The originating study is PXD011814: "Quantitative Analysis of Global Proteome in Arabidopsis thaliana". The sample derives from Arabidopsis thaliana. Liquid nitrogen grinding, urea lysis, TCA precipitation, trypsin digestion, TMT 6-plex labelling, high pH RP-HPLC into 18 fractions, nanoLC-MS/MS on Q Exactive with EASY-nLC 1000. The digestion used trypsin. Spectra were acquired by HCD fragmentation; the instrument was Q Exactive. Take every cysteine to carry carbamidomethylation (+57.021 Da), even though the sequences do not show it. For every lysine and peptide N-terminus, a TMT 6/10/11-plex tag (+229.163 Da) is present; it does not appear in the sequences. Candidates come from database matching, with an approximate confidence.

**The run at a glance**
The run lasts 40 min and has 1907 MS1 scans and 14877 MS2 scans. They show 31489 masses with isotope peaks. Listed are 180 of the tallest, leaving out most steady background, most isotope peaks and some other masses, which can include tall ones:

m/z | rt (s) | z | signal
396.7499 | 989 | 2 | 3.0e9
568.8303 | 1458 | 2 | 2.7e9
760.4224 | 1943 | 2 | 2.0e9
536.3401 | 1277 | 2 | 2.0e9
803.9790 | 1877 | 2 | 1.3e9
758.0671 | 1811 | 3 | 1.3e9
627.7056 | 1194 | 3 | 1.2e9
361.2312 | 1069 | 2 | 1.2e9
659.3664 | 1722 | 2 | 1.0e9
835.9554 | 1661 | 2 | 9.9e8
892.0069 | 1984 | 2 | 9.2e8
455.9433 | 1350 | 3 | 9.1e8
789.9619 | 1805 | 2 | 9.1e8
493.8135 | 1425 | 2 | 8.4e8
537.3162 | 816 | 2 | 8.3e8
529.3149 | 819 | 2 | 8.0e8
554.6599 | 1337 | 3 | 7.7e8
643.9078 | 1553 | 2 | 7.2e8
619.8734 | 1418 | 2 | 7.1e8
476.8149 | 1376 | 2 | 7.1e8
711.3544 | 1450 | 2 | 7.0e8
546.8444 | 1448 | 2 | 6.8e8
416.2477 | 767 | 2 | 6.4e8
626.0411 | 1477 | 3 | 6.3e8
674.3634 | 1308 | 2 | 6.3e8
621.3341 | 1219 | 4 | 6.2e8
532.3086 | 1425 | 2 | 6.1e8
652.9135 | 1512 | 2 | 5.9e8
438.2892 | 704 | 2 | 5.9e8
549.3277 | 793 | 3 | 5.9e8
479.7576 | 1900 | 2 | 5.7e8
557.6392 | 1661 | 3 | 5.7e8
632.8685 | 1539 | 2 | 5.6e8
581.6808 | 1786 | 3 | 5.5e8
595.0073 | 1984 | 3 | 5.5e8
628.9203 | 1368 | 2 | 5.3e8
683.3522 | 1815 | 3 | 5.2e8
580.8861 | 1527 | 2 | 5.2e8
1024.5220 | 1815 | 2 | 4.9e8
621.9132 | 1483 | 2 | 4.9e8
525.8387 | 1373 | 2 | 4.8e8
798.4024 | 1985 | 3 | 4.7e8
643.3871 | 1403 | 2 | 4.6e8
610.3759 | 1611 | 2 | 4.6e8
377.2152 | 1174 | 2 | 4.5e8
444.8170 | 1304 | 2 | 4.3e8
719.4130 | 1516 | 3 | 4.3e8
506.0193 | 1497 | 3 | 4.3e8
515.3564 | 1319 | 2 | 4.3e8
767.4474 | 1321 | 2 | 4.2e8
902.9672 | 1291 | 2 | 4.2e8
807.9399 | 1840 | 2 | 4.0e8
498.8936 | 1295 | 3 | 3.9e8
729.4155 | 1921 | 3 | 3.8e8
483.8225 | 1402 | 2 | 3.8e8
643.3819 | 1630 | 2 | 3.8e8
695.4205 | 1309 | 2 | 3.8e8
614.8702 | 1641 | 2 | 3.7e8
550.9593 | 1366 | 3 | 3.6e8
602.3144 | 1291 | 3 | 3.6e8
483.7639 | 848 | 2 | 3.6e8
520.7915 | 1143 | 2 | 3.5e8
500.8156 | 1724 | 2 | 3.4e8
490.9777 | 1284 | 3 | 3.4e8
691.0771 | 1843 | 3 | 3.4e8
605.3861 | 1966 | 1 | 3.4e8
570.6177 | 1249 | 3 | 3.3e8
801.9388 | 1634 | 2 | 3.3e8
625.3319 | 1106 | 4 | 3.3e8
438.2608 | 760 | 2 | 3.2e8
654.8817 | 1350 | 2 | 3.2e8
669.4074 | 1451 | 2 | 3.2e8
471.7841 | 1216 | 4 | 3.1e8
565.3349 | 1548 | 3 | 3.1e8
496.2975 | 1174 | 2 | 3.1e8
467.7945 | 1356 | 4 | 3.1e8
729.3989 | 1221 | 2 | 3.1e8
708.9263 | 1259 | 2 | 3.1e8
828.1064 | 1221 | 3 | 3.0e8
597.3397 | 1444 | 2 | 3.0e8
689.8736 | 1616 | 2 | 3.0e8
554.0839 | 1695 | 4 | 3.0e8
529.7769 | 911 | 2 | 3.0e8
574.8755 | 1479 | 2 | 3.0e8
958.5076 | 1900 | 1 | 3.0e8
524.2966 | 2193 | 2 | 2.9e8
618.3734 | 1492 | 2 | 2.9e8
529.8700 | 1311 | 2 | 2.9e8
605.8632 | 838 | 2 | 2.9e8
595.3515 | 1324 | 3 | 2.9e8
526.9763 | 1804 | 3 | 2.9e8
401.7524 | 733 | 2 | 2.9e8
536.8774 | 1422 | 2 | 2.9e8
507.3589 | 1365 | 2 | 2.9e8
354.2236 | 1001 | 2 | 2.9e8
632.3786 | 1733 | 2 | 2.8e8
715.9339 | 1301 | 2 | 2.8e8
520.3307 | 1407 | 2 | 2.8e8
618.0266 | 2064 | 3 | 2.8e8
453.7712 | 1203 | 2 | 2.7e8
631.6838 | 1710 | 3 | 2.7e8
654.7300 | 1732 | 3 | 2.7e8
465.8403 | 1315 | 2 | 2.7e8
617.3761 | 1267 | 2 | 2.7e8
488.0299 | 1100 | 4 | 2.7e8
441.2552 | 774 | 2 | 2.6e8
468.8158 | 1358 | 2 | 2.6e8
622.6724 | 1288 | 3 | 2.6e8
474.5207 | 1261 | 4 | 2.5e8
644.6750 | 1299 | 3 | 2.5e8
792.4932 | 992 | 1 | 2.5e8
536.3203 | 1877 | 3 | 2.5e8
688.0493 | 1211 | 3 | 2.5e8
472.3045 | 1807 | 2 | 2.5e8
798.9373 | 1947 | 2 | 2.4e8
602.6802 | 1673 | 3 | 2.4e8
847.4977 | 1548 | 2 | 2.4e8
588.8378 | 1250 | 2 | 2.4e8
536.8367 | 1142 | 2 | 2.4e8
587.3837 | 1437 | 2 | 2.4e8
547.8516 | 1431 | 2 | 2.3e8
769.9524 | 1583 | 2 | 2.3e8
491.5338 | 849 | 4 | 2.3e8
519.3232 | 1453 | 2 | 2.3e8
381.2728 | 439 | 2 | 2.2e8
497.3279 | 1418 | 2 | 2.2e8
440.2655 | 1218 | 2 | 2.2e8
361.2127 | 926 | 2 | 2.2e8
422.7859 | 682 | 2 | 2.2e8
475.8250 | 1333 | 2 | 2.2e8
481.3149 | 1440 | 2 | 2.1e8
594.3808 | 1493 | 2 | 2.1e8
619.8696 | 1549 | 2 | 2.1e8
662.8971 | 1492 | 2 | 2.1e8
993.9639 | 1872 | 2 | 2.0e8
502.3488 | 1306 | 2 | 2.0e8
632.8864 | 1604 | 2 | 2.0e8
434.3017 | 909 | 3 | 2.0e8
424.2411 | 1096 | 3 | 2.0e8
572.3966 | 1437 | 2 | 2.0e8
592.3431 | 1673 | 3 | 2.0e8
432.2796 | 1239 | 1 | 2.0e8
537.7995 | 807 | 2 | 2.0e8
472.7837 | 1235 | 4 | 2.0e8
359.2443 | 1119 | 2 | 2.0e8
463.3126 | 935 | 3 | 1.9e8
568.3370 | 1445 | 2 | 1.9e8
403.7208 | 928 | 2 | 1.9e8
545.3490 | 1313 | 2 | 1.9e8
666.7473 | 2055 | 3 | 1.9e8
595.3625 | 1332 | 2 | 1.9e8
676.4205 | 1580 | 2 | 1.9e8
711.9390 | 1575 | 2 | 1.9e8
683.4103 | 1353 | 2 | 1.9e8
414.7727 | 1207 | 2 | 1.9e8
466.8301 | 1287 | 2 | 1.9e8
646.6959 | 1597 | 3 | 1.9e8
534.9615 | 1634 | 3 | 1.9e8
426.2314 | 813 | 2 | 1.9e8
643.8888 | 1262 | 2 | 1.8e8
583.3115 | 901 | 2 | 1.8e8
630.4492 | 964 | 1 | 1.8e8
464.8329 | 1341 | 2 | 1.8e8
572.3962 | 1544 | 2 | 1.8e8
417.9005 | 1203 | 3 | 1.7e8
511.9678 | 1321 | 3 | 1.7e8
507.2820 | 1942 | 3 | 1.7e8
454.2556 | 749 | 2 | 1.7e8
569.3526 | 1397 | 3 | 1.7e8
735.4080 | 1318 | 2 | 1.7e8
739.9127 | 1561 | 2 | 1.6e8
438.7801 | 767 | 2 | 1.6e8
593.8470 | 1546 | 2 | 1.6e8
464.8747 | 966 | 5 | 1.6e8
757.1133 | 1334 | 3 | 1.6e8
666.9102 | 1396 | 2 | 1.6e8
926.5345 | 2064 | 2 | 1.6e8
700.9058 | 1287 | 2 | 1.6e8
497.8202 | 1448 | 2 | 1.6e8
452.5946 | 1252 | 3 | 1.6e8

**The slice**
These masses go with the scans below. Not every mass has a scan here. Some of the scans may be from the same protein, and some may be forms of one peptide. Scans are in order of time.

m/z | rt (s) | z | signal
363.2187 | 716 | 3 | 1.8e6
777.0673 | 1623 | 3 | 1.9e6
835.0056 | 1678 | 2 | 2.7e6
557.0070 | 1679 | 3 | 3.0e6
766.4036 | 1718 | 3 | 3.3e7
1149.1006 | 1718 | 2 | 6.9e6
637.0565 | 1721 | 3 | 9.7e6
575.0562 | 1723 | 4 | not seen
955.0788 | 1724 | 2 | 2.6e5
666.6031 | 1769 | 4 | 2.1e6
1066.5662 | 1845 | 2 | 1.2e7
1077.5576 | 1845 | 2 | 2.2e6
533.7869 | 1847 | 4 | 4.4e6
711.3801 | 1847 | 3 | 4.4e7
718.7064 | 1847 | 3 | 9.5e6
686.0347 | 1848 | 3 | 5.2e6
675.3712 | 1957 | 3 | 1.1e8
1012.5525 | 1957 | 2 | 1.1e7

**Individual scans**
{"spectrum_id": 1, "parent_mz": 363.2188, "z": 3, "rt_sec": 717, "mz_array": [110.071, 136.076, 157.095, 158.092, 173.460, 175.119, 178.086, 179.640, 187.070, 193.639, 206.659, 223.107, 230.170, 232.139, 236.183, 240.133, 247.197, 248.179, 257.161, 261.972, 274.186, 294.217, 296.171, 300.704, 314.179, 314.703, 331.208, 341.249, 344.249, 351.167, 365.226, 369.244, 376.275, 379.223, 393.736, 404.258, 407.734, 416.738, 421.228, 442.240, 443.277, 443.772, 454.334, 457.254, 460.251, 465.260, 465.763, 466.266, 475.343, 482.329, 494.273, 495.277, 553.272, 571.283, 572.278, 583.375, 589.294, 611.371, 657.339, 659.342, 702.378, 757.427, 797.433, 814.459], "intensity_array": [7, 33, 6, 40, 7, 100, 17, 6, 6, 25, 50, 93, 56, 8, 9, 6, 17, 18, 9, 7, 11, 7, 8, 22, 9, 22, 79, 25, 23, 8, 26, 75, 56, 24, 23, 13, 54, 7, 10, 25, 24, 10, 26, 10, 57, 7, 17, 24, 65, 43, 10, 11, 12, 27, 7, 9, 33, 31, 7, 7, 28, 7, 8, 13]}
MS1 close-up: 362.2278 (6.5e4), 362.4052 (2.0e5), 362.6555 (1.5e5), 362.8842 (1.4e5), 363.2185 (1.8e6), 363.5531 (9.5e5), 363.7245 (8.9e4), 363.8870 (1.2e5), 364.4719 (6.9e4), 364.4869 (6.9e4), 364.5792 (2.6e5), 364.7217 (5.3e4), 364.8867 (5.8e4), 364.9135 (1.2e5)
Annotation: 175.119 y1+; 274.186 y2+; 331.208 y3+; 460.251 y4+; 589.294 y5+; 702.378 y6+; 193.639 b1++; 314.703 b3++; 379.223 b4++; 814.459 b5+; 407.734 b5++; 158.092 y1-NH3+; 257.161 y2-NH3+; 314.179 y3-NH3+; 442.240 y4-H2O+; 571.283 y5-H2O+; 482.329 b2-NH3+; 611.371 b3-NH3+; 797.433 b5-NH3+; 157.095 int(GV); 187.070 int(EG); 230.170 intact tag
Call: RLEEGVR [firm, 99%]

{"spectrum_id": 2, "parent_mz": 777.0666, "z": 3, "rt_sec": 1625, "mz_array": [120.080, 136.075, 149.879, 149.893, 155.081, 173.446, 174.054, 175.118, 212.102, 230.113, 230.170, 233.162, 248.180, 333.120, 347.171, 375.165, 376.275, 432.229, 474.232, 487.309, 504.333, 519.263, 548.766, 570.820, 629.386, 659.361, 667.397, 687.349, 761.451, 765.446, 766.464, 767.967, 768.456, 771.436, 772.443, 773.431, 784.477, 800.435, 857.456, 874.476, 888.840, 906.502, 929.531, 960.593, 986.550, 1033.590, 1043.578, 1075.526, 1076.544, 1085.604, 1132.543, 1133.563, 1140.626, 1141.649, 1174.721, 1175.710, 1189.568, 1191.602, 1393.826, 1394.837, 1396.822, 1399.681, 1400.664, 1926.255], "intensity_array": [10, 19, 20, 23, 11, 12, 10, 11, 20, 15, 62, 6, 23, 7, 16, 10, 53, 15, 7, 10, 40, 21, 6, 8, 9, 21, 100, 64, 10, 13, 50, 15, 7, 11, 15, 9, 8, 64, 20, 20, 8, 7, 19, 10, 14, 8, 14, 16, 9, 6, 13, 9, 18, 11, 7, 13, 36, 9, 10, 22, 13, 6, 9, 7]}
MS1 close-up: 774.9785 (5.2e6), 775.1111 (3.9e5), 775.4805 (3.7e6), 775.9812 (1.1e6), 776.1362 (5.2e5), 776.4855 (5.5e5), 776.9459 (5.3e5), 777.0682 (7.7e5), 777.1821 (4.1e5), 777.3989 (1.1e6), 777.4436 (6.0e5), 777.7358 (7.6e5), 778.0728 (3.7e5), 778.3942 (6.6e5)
Annotation: 376.275 y1+; 504.333 y2+; 667.397 y3+; 766.464 y4+; 929.531 y5+; 986.550 y6+; 1043.578 y7+; 1140.626 y8+; 570.820 y8++; 432.229 b2+; 519.263 b3+; 687.349 b5+; 800.435 b6+; 857.456 b7+; 1075.526 b8+; 1132.543 b9+; 1189.568 b10+; 1400.664 b13+; 487.309 y2-NH3+; 772.443 a6+; 155.081 int(GP); 212.102 int(GGP); 333.120 int(GW[Dioxidation]G); 375.165 int(PGGY); 474.232 int(PGGYV); 136.075 Imm-Y; 230.170 intact tag
Call: SDSPAIGW[Dioxidation]GGPGGYVYQK [good, 90%]

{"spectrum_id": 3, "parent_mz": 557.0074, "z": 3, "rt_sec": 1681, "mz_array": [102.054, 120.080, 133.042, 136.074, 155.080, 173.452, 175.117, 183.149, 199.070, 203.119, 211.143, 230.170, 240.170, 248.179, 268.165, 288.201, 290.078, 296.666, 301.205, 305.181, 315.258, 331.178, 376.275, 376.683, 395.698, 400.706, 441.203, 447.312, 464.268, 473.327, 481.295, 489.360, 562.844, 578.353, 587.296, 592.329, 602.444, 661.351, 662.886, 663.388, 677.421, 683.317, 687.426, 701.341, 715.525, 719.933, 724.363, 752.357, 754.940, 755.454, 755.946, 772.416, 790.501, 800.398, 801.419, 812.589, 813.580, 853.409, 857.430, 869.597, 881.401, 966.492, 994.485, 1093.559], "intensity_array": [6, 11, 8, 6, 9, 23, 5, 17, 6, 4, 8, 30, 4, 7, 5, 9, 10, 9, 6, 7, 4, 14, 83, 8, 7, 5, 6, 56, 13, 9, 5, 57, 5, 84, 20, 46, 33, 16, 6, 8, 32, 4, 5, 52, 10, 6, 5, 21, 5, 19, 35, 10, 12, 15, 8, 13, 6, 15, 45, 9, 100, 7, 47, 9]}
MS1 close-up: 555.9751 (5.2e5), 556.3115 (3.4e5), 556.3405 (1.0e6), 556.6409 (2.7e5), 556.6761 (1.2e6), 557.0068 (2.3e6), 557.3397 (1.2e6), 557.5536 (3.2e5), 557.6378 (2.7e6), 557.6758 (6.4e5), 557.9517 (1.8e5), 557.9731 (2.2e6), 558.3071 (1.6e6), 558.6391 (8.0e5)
Annotation: 376.275 y1+; 489.360 y2+; 602.444 y3+; 715.525 y4+; 812.589 y5+; 869.597 y6+; 301.205 b1+; 587.296 b4+; 701.341 b5+; 800.398 b6+; 857.430 b7+; 772.416 a6+; 268.165 int(GPL); 230.170 intact tag
Call: ANGDNVGPLLLK [firm, 99%]
Likely co-fragmented peptide: SFQCELVMAK, charge 3, m/z 557.64; its peaks: 447.312 y2+; 464.268 b2+; 578.353 y3+; 592.329 b3+; 677.421 y4+; 752.357 b4+; 790.501 y5+; 881.401 b5+; 994.485 b6+; 1093.559 b7+

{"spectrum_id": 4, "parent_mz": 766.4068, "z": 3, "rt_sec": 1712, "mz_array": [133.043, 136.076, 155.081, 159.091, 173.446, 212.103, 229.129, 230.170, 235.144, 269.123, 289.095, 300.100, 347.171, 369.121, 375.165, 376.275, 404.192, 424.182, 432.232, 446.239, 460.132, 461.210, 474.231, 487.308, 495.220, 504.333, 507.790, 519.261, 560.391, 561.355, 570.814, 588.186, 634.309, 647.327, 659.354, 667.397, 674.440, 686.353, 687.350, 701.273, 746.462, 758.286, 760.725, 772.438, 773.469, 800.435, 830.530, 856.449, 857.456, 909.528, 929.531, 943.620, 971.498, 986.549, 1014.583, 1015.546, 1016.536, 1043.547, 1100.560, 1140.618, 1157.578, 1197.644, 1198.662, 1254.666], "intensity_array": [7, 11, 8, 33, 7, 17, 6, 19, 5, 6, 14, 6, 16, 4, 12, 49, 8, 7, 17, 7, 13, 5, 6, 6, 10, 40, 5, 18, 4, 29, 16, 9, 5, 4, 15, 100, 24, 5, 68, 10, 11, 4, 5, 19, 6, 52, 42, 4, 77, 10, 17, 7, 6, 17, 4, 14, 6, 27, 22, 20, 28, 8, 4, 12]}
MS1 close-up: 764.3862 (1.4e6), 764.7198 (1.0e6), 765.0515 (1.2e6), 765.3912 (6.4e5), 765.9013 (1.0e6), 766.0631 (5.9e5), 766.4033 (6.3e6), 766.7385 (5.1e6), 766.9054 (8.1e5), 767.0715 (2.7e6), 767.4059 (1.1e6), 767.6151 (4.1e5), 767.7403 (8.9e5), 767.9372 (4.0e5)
Relative to scan 2, this peptide measures about 31.98 Da lighter. The peaks in common include that scan's b7+, y1+, y2+, y3+, y5+, y6+, y8+ and y8++. Moved by the same mass: scan 2's b9+ to 1100.560, b10+ to 1157.578.
Annotation: 376.275 y1+; 504.333 y2+; 667.397 y3+; 929.531 y5+; 986.549 y6+; 1140.618 y8+; 570.814 y8++; 1197.644 y9+; 1254.666 y10+; 432.232 b2+; 519.261 b3+; 687.350 b5+; 800.435 b6+; 857.456 b7+; 1100.560 b9+; 1157.578 b10+; 487.308 y2-NH3+; 659.354 a5+; 772.438 a6+; 760.725 p-NH3+++; 155.081 int(GP); 212.103 int(GGP); 269.123 int(GGPG); 375.165 int(PGGY); 474.231 int(PGGYV); 136.076 Imm-Y; 159.091 Imm-W; 230.170 intact tag
Call: SDSPAIGWGGPGGYVYQK [firm, 99%]

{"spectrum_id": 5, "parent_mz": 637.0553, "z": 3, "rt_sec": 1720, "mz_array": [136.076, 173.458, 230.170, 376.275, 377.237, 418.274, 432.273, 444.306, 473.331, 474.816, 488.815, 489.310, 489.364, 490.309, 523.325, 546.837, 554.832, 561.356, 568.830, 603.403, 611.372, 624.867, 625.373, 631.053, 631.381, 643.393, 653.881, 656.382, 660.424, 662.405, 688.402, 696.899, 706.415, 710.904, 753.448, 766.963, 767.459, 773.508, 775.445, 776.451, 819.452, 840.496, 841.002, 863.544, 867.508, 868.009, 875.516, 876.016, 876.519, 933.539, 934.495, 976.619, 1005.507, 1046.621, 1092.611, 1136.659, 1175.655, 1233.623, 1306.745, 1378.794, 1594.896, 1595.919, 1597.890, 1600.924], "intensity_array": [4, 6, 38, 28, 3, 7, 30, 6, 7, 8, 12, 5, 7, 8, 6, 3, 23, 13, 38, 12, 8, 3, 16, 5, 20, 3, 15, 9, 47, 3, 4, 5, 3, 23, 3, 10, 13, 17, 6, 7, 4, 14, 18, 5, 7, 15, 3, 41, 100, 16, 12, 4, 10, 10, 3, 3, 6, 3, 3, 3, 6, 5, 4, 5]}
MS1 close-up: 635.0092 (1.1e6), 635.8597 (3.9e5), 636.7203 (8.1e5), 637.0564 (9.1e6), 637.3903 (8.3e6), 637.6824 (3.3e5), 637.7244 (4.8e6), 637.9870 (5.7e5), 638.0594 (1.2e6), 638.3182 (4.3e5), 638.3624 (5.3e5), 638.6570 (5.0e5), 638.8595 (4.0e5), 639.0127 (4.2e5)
Annotation: 376.275 y1+; 489.364 y2+; 603.403 y3+; 660.424 y4+; 773.508 y5+; 933.539 y6+; 1046.621 y7+; 1175.655 y8+; 766.963 y9++; 377.237 b1+; 863.544 b3+; 432.273 b3++; 976.619 b4+; 488.815 b4++; 1136.659 b5+; 568.830 b5++; 625.373 b6++; 1306.745 b7+; 653.881 b7++; 710.904 b8++; 643.393 y4-NH3+; 631.053 p-H2O+++; 631.381 p-NH3+++; 230.170 intact tag; 767.459 y9++ 13C
Call: FKELCIGNLK [tentative, 60%] / FKELCLGNLK [speculative, 35%]
Mass alone cannot separate the I and L versions.

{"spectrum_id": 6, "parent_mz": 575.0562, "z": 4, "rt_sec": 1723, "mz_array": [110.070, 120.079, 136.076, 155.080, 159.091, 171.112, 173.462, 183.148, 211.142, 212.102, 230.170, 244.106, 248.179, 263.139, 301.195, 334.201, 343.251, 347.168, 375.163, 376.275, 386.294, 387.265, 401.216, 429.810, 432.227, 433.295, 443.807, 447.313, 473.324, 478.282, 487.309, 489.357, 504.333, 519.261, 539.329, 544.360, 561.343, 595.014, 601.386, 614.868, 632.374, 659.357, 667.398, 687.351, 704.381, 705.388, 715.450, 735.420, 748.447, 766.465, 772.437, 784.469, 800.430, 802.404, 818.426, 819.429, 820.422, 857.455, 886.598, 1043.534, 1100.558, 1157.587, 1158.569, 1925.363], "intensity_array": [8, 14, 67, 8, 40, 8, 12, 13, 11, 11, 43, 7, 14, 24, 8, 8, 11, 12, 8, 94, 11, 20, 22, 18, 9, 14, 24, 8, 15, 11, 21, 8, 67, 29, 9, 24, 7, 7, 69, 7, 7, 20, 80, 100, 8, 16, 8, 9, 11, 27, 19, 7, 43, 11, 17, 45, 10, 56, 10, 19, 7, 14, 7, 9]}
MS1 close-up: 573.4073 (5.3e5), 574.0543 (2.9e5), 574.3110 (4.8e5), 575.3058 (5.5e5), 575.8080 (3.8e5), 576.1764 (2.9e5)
The same neutral mass as scan 4, in a different charge state and at about the same time. Recurring here: scan 4's b5+, b6+, b7+, b9+, b10+, y1+, y2+ and y3+.
Annotation: 376.275 y1+; 504.333 y2+; 667.398 y3+; 334.201 y3++; 766.465 y4+; 432.227 b2+; 519.261 b3+; 687.351 b5+; 800.430 b6+; 857.455 b7+; 1043.534 b8+; 1100.558 b9+; 1157.587 b10+; 487.309 y2-NH3+; 659.357 a5+; 772.437 a6+; 155.080 int(GP); 171.112 int(IG); 212.102 int(GGP); 244.106 int(GW); 263.139 int(YV); 375.163 int(PGGY); 136.076 Imm-Y; 159.091 Imm-W; 230.170 intact tag
Call: SDSPAIGWGGPGGYVYQK [firm, 99%]

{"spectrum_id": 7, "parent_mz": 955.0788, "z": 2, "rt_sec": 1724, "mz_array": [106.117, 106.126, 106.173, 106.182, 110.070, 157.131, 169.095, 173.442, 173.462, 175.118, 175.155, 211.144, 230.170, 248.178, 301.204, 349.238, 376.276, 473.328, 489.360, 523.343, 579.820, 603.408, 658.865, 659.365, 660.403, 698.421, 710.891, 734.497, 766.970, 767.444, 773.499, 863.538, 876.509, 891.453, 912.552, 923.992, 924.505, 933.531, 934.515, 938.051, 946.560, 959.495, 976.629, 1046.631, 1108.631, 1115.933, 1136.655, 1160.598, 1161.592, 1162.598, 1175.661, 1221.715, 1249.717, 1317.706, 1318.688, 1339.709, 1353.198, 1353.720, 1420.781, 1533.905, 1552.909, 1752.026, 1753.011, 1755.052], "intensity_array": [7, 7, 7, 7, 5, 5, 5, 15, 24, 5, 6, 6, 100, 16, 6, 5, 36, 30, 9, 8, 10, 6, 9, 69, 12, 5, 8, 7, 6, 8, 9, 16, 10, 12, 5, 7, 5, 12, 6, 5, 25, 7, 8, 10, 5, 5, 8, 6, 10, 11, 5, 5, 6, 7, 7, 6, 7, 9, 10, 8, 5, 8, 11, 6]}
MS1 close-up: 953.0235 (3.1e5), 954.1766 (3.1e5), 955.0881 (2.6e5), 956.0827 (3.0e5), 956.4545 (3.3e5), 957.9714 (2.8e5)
Annotation: 376.276 y1+; 489.360 y2+; 603.408 y3+; 773.499 y5+; 933.531 y6+; 1046.631 y7+; 1175.661 y8+; 766.970 y9++; 734.497 b2+; 863.538 b3+; 976.629 b4+; 1136.655 b5+; 1249.717 b6+; 1420.781 b8+; 710.891 b8++; 1533.905 b9+; 767.444 b9++; 579.820 y8-NH3++; 349.238 a1+; 946.560 p-NH3++; 230.170 intact tag
Call: FKELCIGNLK [tentative, 60%] / FKELCLGNLK [speculative, 35%]
Mass alone cannot separate the I and L versions.

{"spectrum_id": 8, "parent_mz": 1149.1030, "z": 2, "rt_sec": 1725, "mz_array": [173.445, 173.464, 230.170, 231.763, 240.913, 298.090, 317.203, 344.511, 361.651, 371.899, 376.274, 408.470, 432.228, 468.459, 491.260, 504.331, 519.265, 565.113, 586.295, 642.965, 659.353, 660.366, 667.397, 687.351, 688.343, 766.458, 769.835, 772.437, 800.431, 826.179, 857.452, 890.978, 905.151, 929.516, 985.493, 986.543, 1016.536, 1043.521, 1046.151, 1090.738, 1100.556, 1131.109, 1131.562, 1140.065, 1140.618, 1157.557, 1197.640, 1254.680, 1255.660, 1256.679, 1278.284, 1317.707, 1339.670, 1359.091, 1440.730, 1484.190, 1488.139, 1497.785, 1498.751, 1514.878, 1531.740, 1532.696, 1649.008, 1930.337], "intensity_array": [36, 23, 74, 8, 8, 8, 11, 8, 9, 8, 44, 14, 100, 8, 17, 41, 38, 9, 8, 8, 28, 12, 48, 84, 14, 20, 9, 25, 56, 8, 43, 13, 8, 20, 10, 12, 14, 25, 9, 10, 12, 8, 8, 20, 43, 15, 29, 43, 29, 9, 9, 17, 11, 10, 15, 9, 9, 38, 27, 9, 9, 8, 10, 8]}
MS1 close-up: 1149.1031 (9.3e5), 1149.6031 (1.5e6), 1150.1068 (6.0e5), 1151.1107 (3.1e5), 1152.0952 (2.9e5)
Same neutral mass as scan 6, at another charge and at about the same time. Shared peaks include that scan's b6+, b7+, b8+, b9+, y1+, y2+, y3+ and y4+.
Annotation: 376.274 y1+; 504.331 y2+; 667.397 y3+; 766.458 y4+; 929.516 y5+; 986.543 y6+; 1140.618 y8+; 1197.640 y9+; 1254.680 y10+; 1440.730 y11+; 1497.785 y12+; 317.203 b1+; 432.228 b2+; 519.265 b3+; 687.351 b5+; 800.431 b6+; 857.452 b7+; 1043.521 b8+; 1100.556 b9+; 1157.557 b10+; 1531.740 b14+; 491.260 a3+; 659.353 a5+; 772.437 a6+; 230.170 intact tag
Call: SDSPAIGWGGPGGYVYQK [firm, 99%]

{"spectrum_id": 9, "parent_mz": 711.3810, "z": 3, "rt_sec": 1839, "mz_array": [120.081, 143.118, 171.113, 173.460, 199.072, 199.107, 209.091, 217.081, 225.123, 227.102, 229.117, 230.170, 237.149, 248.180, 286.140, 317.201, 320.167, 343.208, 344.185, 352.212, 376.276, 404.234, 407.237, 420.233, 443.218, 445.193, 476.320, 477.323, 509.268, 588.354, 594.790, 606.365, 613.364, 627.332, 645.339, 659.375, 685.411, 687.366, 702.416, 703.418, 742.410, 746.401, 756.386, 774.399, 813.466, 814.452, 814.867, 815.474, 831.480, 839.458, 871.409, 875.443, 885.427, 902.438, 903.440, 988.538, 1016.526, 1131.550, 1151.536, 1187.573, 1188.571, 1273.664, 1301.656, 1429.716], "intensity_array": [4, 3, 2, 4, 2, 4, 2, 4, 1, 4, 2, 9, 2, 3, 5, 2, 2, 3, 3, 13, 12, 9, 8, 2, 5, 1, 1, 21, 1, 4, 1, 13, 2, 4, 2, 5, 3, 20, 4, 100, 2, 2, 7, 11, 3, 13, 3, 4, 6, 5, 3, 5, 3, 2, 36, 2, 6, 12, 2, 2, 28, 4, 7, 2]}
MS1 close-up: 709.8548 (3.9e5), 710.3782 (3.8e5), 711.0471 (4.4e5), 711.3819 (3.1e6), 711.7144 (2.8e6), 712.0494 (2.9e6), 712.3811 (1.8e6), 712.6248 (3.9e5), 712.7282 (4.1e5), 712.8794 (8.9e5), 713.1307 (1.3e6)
Annotation: 376.276 y1+; 477.323 y2+; 606.365 y3+; 703.418 y4+; 352.212 y4++; 831.480 y5+; 317.201 b1+; 404.234 b2+; 687.366 b4+; 774.399 b5+; 903.440 b6+; 1016.526 b7+; 1131.550 b8+; 1188.571 b9+; 1301.656 b10+; 1429.716 b11+; 588.354 y3-H2O+; 685.411 y4-H2O+; 343.208 y4-H2O++; 813.466 y5-H2O+; 814.452 y5-NH3+; 407.237 y5-H2O++; 756.386 b5-H2O+; 885.427 b6-H2O+; 659.375 a4+; 746.401 a5+; 875.443 a6+; 1273.664 a10+; 143.118 int(GL-CO); 171.113 int(GL); 199.072 int(SE-H2O); 199.107 int(PE-CO); 209.091 int(PE-H2O); 217.081 int(SE); 227.102 int(PE); 229.117 int(LD); 286.140 int(LDG); 445.193 int(SELD); 230.170 intact tag
Call: SSPWSELDGLQPETK [firm, 99%]

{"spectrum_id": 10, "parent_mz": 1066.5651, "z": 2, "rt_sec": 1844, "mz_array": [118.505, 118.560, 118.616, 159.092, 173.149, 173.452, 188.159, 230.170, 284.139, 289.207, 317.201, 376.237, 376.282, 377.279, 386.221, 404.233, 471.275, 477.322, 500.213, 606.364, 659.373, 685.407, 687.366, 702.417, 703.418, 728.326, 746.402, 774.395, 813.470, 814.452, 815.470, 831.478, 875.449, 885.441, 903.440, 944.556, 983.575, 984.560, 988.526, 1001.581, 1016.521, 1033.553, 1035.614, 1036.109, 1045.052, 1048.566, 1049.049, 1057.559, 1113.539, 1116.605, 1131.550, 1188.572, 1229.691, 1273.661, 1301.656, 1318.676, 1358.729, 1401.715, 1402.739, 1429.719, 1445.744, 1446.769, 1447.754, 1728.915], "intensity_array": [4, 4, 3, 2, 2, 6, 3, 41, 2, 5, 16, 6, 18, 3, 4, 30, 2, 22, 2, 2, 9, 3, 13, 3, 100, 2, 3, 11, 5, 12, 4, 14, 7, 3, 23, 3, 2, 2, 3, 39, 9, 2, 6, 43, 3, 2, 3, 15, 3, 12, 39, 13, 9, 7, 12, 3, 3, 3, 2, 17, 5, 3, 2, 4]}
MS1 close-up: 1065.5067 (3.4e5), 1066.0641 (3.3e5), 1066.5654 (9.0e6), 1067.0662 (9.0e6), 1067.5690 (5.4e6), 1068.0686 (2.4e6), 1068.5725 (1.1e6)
Same neutral mass as scan 9, in a different charge state and at about the same time. Shared peaks include that scan's b8+, b9+, b10+, b11+, y2+, y3+, y4+ and y5+.
Annotation: 477.322 y2+; 606.364 y3+; 703.418 y4+; 831.478 y5+; 944.556 y6+; 1001.581 y7+; 1116.605 y8+; 1229.691 y9+; 1358.729 y10+; 317.201 b1+; 404.233 b2+; 687.366 b4+; 774.395 b5+; 903.440 b6+; 1016.521 b7+; 1131.550 b8+; 1188.572 b9+; 1301.656 b10+; 1429.719 b11+; 685.407 y4-H2O+; 813.470 y5-H2O+; 814.452 y5-NH3+; 983.575 y7-H2O+; 984.560 y7-NH3+; 386.221 b2-H2O+; 1113.539 b8-H2O+; 289.207 a1+; 376.237 a2+; 659.373 a4+; 746.402 a5+; 875.449 a6+; 988.526 a7+; 1273.661 a10+; 1401.715 a11+; 1057.559 p-H2O++; 284.139 int(PW); 500.213 int(PWSE); 728.326 int(PWSELD); 159.092 Imm-W; 230.170 intact tag
Call: SSPWSELDGLQPETK [firm, 99%]

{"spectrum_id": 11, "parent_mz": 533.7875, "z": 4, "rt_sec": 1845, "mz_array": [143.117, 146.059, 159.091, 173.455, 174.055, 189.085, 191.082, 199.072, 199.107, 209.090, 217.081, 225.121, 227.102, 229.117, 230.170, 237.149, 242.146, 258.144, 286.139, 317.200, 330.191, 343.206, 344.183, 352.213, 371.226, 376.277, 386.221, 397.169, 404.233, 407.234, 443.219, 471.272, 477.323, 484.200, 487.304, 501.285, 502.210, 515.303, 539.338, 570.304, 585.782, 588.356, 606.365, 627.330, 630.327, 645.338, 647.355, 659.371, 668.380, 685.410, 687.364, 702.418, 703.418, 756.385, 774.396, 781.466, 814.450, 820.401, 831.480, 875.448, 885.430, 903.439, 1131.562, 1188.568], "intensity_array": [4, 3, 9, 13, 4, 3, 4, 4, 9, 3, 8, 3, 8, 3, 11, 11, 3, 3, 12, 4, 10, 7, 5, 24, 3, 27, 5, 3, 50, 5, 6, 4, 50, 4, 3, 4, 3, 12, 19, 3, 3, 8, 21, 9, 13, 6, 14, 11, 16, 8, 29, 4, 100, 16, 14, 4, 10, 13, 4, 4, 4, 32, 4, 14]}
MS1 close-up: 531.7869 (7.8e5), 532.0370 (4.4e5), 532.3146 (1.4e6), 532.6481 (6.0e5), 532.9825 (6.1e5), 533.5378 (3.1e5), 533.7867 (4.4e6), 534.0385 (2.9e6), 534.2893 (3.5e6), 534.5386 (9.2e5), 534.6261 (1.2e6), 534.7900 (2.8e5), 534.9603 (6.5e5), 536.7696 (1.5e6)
The same neutral mass as scan 9, at another charge and at about the same time. Shared peaks include that scan's b6+, b9+, y1+, y2+, y3+, y4+, y4++ and y5+.
Annotation: 376.277 y1+; 477.323 y2+; 606.365 y3+; 703.418 y4+; 352.213 y4++; 831.480 y5+; 317.200 b1+; 404.233 b2+; 501.285 b3+; 687.364 b4+; 774.396 b5+; 903.439 b6+; 1188.568 b9+; 588.356 y3-H2O+; 685.410 y4-H2O+; 343.206 y4-H2O++; 814.450 y5-NH3+; 407.234 y5-H2O++; 386.221 b2-H2O+; 756.385 b5-H2O+; 885.430 b6-H2O+; 659.371 a4+; 875.448 a6+; 189.085 int(SE-CO); 199.072 int(SE-H2O); 199.107 int(PE-CO); 209.090 int(PE-H2O); 217.081 int(SE); 227.102 int(PE); 229.117 int(LD); 286.139 int(LDG); 159.091 Imm-W; 230.170 intact tag
Call: SSPWSELDGLQPETK [firm, 99%]

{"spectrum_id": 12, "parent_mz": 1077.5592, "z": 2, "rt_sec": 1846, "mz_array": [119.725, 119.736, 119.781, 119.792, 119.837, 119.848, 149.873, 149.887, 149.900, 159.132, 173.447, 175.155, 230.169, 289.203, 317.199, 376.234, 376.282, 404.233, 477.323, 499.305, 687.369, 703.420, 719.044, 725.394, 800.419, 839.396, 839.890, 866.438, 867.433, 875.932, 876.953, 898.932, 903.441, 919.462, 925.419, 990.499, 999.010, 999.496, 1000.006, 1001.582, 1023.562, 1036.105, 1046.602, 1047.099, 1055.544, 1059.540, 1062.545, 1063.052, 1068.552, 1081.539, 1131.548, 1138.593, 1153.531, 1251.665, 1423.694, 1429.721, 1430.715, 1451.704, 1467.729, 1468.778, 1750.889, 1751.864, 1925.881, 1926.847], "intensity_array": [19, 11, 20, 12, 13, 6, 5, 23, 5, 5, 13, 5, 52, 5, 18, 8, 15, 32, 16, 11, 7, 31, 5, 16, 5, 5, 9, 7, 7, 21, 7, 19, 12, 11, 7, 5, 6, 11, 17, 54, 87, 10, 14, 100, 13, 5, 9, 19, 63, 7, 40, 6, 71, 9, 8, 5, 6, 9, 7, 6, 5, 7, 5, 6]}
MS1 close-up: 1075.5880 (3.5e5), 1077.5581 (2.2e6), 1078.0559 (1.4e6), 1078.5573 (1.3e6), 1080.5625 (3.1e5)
Relative to scan 9, this peptide measures about 21.98 Da heavier. Shared peaks include scan 9's b1+, b2+, b4+, b6+, b8+, b11+, y1+ and y2+. Moved by the same mass: scan 9's y4+ to 725.394.
Annotation: 376.282 y1+; 477.323 y2+; 725.394 y4+; 1023.562 y7+; 1138.593 y8+; 1251.665 y9+; 1467.729 y11+; 1750.889 y13+; 875.932 y13++; 919.462 y14++; 317.199 b1+; 404.233 b2+; 687.369 b4+; 903.441 b6+; 1131.548 b8+; 1429.721 b11+; 867.433 y13-NH3++; 289.203 a1+; 376.234 a2+; 1068.552 p-H2O++; 230.169 intact tag; 1430.715 b11+ 13C
Call: SSPWSELDGLQPETK plus a sodium ion in place of a proton (+21.982 Da), site not determined [good, 90%]

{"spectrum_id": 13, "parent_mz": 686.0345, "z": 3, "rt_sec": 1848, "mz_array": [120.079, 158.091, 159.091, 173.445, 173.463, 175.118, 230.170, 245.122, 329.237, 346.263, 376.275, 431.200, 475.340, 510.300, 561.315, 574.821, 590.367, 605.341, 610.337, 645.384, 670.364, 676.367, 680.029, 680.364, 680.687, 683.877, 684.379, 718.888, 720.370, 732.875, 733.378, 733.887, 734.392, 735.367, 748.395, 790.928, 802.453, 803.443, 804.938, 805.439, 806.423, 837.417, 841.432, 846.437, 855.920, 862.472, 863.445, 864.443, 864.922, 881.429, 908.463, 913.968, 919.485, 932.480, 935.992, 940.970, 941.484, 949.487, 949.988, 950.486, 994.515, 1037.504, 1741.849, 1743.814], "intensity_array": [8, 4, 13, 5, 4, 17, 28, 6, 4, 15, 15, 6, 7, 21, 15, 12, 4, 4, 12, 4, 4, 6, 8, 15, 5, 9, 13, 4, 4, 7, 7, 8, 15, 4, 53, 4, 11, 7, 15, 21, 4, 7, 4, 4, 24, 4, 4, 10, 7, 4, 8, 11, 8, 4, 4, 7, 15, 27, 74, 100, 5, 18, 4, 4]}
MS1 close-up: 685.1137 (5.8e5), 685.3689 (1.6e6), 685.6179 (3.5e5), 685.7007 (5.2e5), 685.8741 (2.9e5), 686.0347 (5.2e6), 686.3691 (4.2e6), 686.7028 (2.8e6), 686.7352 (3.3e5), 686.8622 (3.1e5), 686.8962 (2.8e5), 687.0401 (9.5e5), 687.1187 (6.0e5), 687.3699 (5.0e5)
Annotation: 175.118 y1+; 561.315 y4+; 837.417 y6+; 908.463 y7+; 1037.504 y8+; 864.443 y11++; 329.237 b1+; 510.300 b4++; 574.821 b5++; 610.337 b6++; 683.877 b7++; 748.395 b8++; 804.938 b9++; 941.484 b11++; 158.091 y1-NH3+; 245.122 y2-NH3+; 431.200 y3-NH3+; 855.920 y11-NH3++; 932.480 b11-H2O++; 680.029 p-H2O+++; 680.364 p-NH3+++; 120.079 Imm-F; 159.091 Imm-W; 230.170 intact tag; 684.379 b7++ 13C; 805.439 b9++ 13C
Call: VW[Dioxidation]KDEAFEIWSR [good, 90%]

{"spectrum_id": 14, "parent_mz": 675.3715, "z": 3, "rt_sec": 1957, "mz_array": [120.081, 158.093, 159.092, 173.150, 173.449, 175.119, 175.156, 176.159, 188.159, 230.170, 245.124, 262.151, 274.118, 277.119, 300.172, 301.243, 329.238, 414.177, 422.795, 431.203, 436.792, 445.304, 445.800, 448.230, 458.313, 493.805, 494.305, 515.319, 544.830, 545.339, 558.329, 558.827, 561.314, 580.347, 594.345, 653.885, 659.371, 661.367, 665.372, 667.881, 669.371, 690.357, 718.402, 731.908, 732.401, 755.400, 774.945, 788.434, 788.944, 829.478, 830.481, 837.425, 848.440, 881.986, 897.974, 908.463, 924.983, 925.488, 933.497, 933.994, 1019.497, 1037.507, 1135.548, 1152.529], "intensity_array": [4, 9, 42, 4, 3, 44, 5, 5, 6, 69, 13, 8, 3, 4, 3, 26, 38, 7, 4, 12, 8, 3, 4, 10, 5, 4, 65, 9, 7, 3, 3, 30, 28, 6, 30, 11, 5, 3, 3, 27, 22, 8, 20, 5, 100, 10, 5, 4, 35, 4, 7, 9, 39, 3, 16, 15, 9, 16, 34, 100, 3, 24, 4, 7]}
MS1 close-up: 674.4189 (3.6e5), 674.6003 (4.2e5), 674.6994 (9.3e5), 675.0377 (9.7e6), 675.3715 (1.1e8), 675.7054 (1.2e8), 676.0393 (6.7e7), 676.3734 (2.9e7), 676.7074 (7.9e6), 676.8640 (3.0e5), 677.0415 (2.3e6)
Against scan 13, the neutral mass is about 31.99 Da lighter. Shared peaks include scan 13's b1+, y1+, y4+, y6+, y7+ and y8+. Shifted by that mass, divided by the ion's charge: that scan's b4++ to 494.305, b5++ to 558.827, b6++ to 594.345, b7++ to 667.881, b8++ to 732.401.
Annotation: 175.119 y1+; 262.151 y2+; 448.230 y3+; 561.314 y4+; 690.357 y5+; 837.425 y6+; 908.463 y7+; 1037.507 y8+; 1152.529 y9+; 755.400 y10++; 848.440 y11++; 329.238 b1+; 515.319 b2+; 436.792 b3++; 494.305 b4++; 558.827 b5++; 594.345 b6++; 667.881 b7++; 732.401 b8++; 788.944 b9++; 881.986 b10++; 158.093 y1-NH3+; 245.124 y2-NH3+; 431.203 y3-NH3+; 1019.497 y8-H2O+; 659.371 b7-NH3++; 301.243 a1+; 669.371 p-H2O+++; 274.118 int(WS); 277.119 int(FE); 300.172 int(IW); 120.081 Imm-F; 159.092 Imm-W; 230.170 intact tag
Call: VWKDEAFEIWSR [firm, 99%]

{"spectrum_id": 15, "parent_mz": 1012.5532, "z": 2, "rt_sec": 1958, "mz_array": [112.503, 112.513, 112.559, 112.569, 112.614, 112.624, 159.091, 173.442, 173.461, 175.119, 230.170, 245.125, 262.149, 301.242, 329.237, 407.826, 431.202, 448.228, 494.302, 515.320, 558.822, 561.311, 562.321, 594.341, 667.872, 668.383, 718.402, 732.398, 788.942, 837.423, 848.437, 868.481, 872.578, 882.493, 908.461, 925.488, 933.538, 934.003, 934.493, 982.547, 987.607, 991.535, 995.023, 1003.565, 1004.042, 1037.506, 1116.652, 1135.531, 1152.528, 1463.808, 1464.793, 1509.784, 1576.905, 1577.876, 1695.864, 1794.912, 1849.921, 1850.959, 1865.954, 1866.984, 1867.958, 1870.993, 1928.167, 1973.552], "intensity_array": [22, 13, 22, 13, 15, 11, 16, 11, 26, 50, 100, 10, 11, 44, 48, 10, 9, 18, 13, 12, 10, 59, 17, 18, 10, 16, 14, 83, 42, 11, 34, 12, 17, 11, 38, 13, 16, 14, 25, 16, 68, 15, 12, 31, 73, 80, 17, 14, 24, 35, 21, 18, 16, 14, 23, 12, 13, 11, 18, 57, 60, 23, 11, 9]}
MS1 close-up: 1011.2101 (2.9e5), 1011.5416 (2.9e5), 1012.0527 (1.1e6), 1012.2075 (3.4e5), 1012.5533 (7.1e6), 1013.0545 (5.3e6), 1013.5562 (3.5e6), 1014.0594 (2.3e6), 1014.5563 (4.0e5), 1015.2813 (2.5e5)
Same neutral mass as scan 14, in a different charge state and at about the same time. The peaks in common include that scan's y2+, y3+, y4+, y6+, y7+, y8+, y9+ and y11++.
Annotation: 175.119 y1+; 262.149 y2+; 448.228 y3+; 561.311 y4+; 837.423 y6+; 908.461 y7+; 1037.506 y8+; 1152.528 y9+; 1509.784 y10+; 1695.864 y11+; 848.437 y11++; 329.237 b1+; 515.320 b2+; 872.578 b3+; 987.607 b4+; 1116.652 b5+; 594.341 b6++; 667.872 b7++; 1463.808 b8+; 732.398 b8++; 1576.905 b9+; 788.942 b9++; 925.488 b11++; 245.125 y2-NH3+; 431.202 y3-NH3+; 301.242 a1+; 1003.565 p-H2O++; 1004.042 p-NH3++; 159.091 Imm-W; 230.170 intact tag
Call: VWKDEAFEIWSR [firm, 99%]

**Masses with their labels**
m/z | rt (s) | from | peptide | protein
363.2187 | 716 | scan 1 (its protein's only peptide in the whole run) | RLEEGVR | DPL1 (rests on one peptide)
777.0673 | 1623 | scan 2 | SDSPAIGW[Dioxidation]GGPGGYVYQK | MTHFR1
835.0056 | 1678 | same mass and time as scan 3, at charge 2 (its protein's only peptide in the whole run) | ANGDNVGPLLLK | NEET (rests on one peptide)
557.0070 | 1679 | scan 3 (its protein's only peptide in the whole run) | ANGDNVGPLLLK | NEET (rests on one peptide)
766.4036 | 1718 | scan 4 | SDSPAIGWGGPGGYVYQK | MTHFR1
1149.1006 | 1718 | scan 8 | SDSPAIGWGGPGGYVYQK | MTHFR1
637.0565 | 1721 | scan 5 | FKELCIGNLK (I or L uncertain) | MTHFR1 (or a close relative)
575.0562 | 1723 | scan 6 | SDSPAIGWGGPGGYVYQK | MTHFR1
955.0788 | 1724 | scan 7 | FKELCIGNLK (I or L uncertain) | MTHFR1 (or a close relative)
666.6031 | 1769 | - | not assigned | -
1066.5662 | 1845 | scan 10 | SSPWSELDGLQPETK | MTHFR1
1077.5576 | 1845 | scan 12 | SSPWSELDGLQPETK with a sodium ion in place of a proton (+21.982 Da); the site is not settled | MTHFR1
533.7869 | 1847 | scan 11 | SSPWSELDGLQPETK | MTHFR1
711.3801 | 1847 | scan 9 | SSPWSELDGLQPETK | MTHFR1
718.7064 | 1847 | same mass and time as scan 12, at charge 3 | SSPWSELDGLQPETK, carrying a sodium ion in place of a proton (+21.982 Da) at an undetermined site | MTHFR1
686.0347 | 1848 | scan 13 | VW[Dioxidation]KDEAFEIWSR | MTHFR1
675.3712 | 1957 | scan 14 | VWKDEAFEIWSR | MTHFR1
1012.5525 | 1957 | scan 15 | VWKDEAFEIWSR | MTHFR1

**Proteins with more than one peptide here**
- Scans 2, 4, 5, 6, 7, 8, 9, 10, 11, 12, 13, 14 and 15: 4 peptides of Methylenetetrahydrofolate reductase (NADH) 1 (MTHFR1, Q9SE60). These scans cover residues 398-422, 450-467 and 538-549 of its 592 residues. 1 of the peptides could also come from a close relative.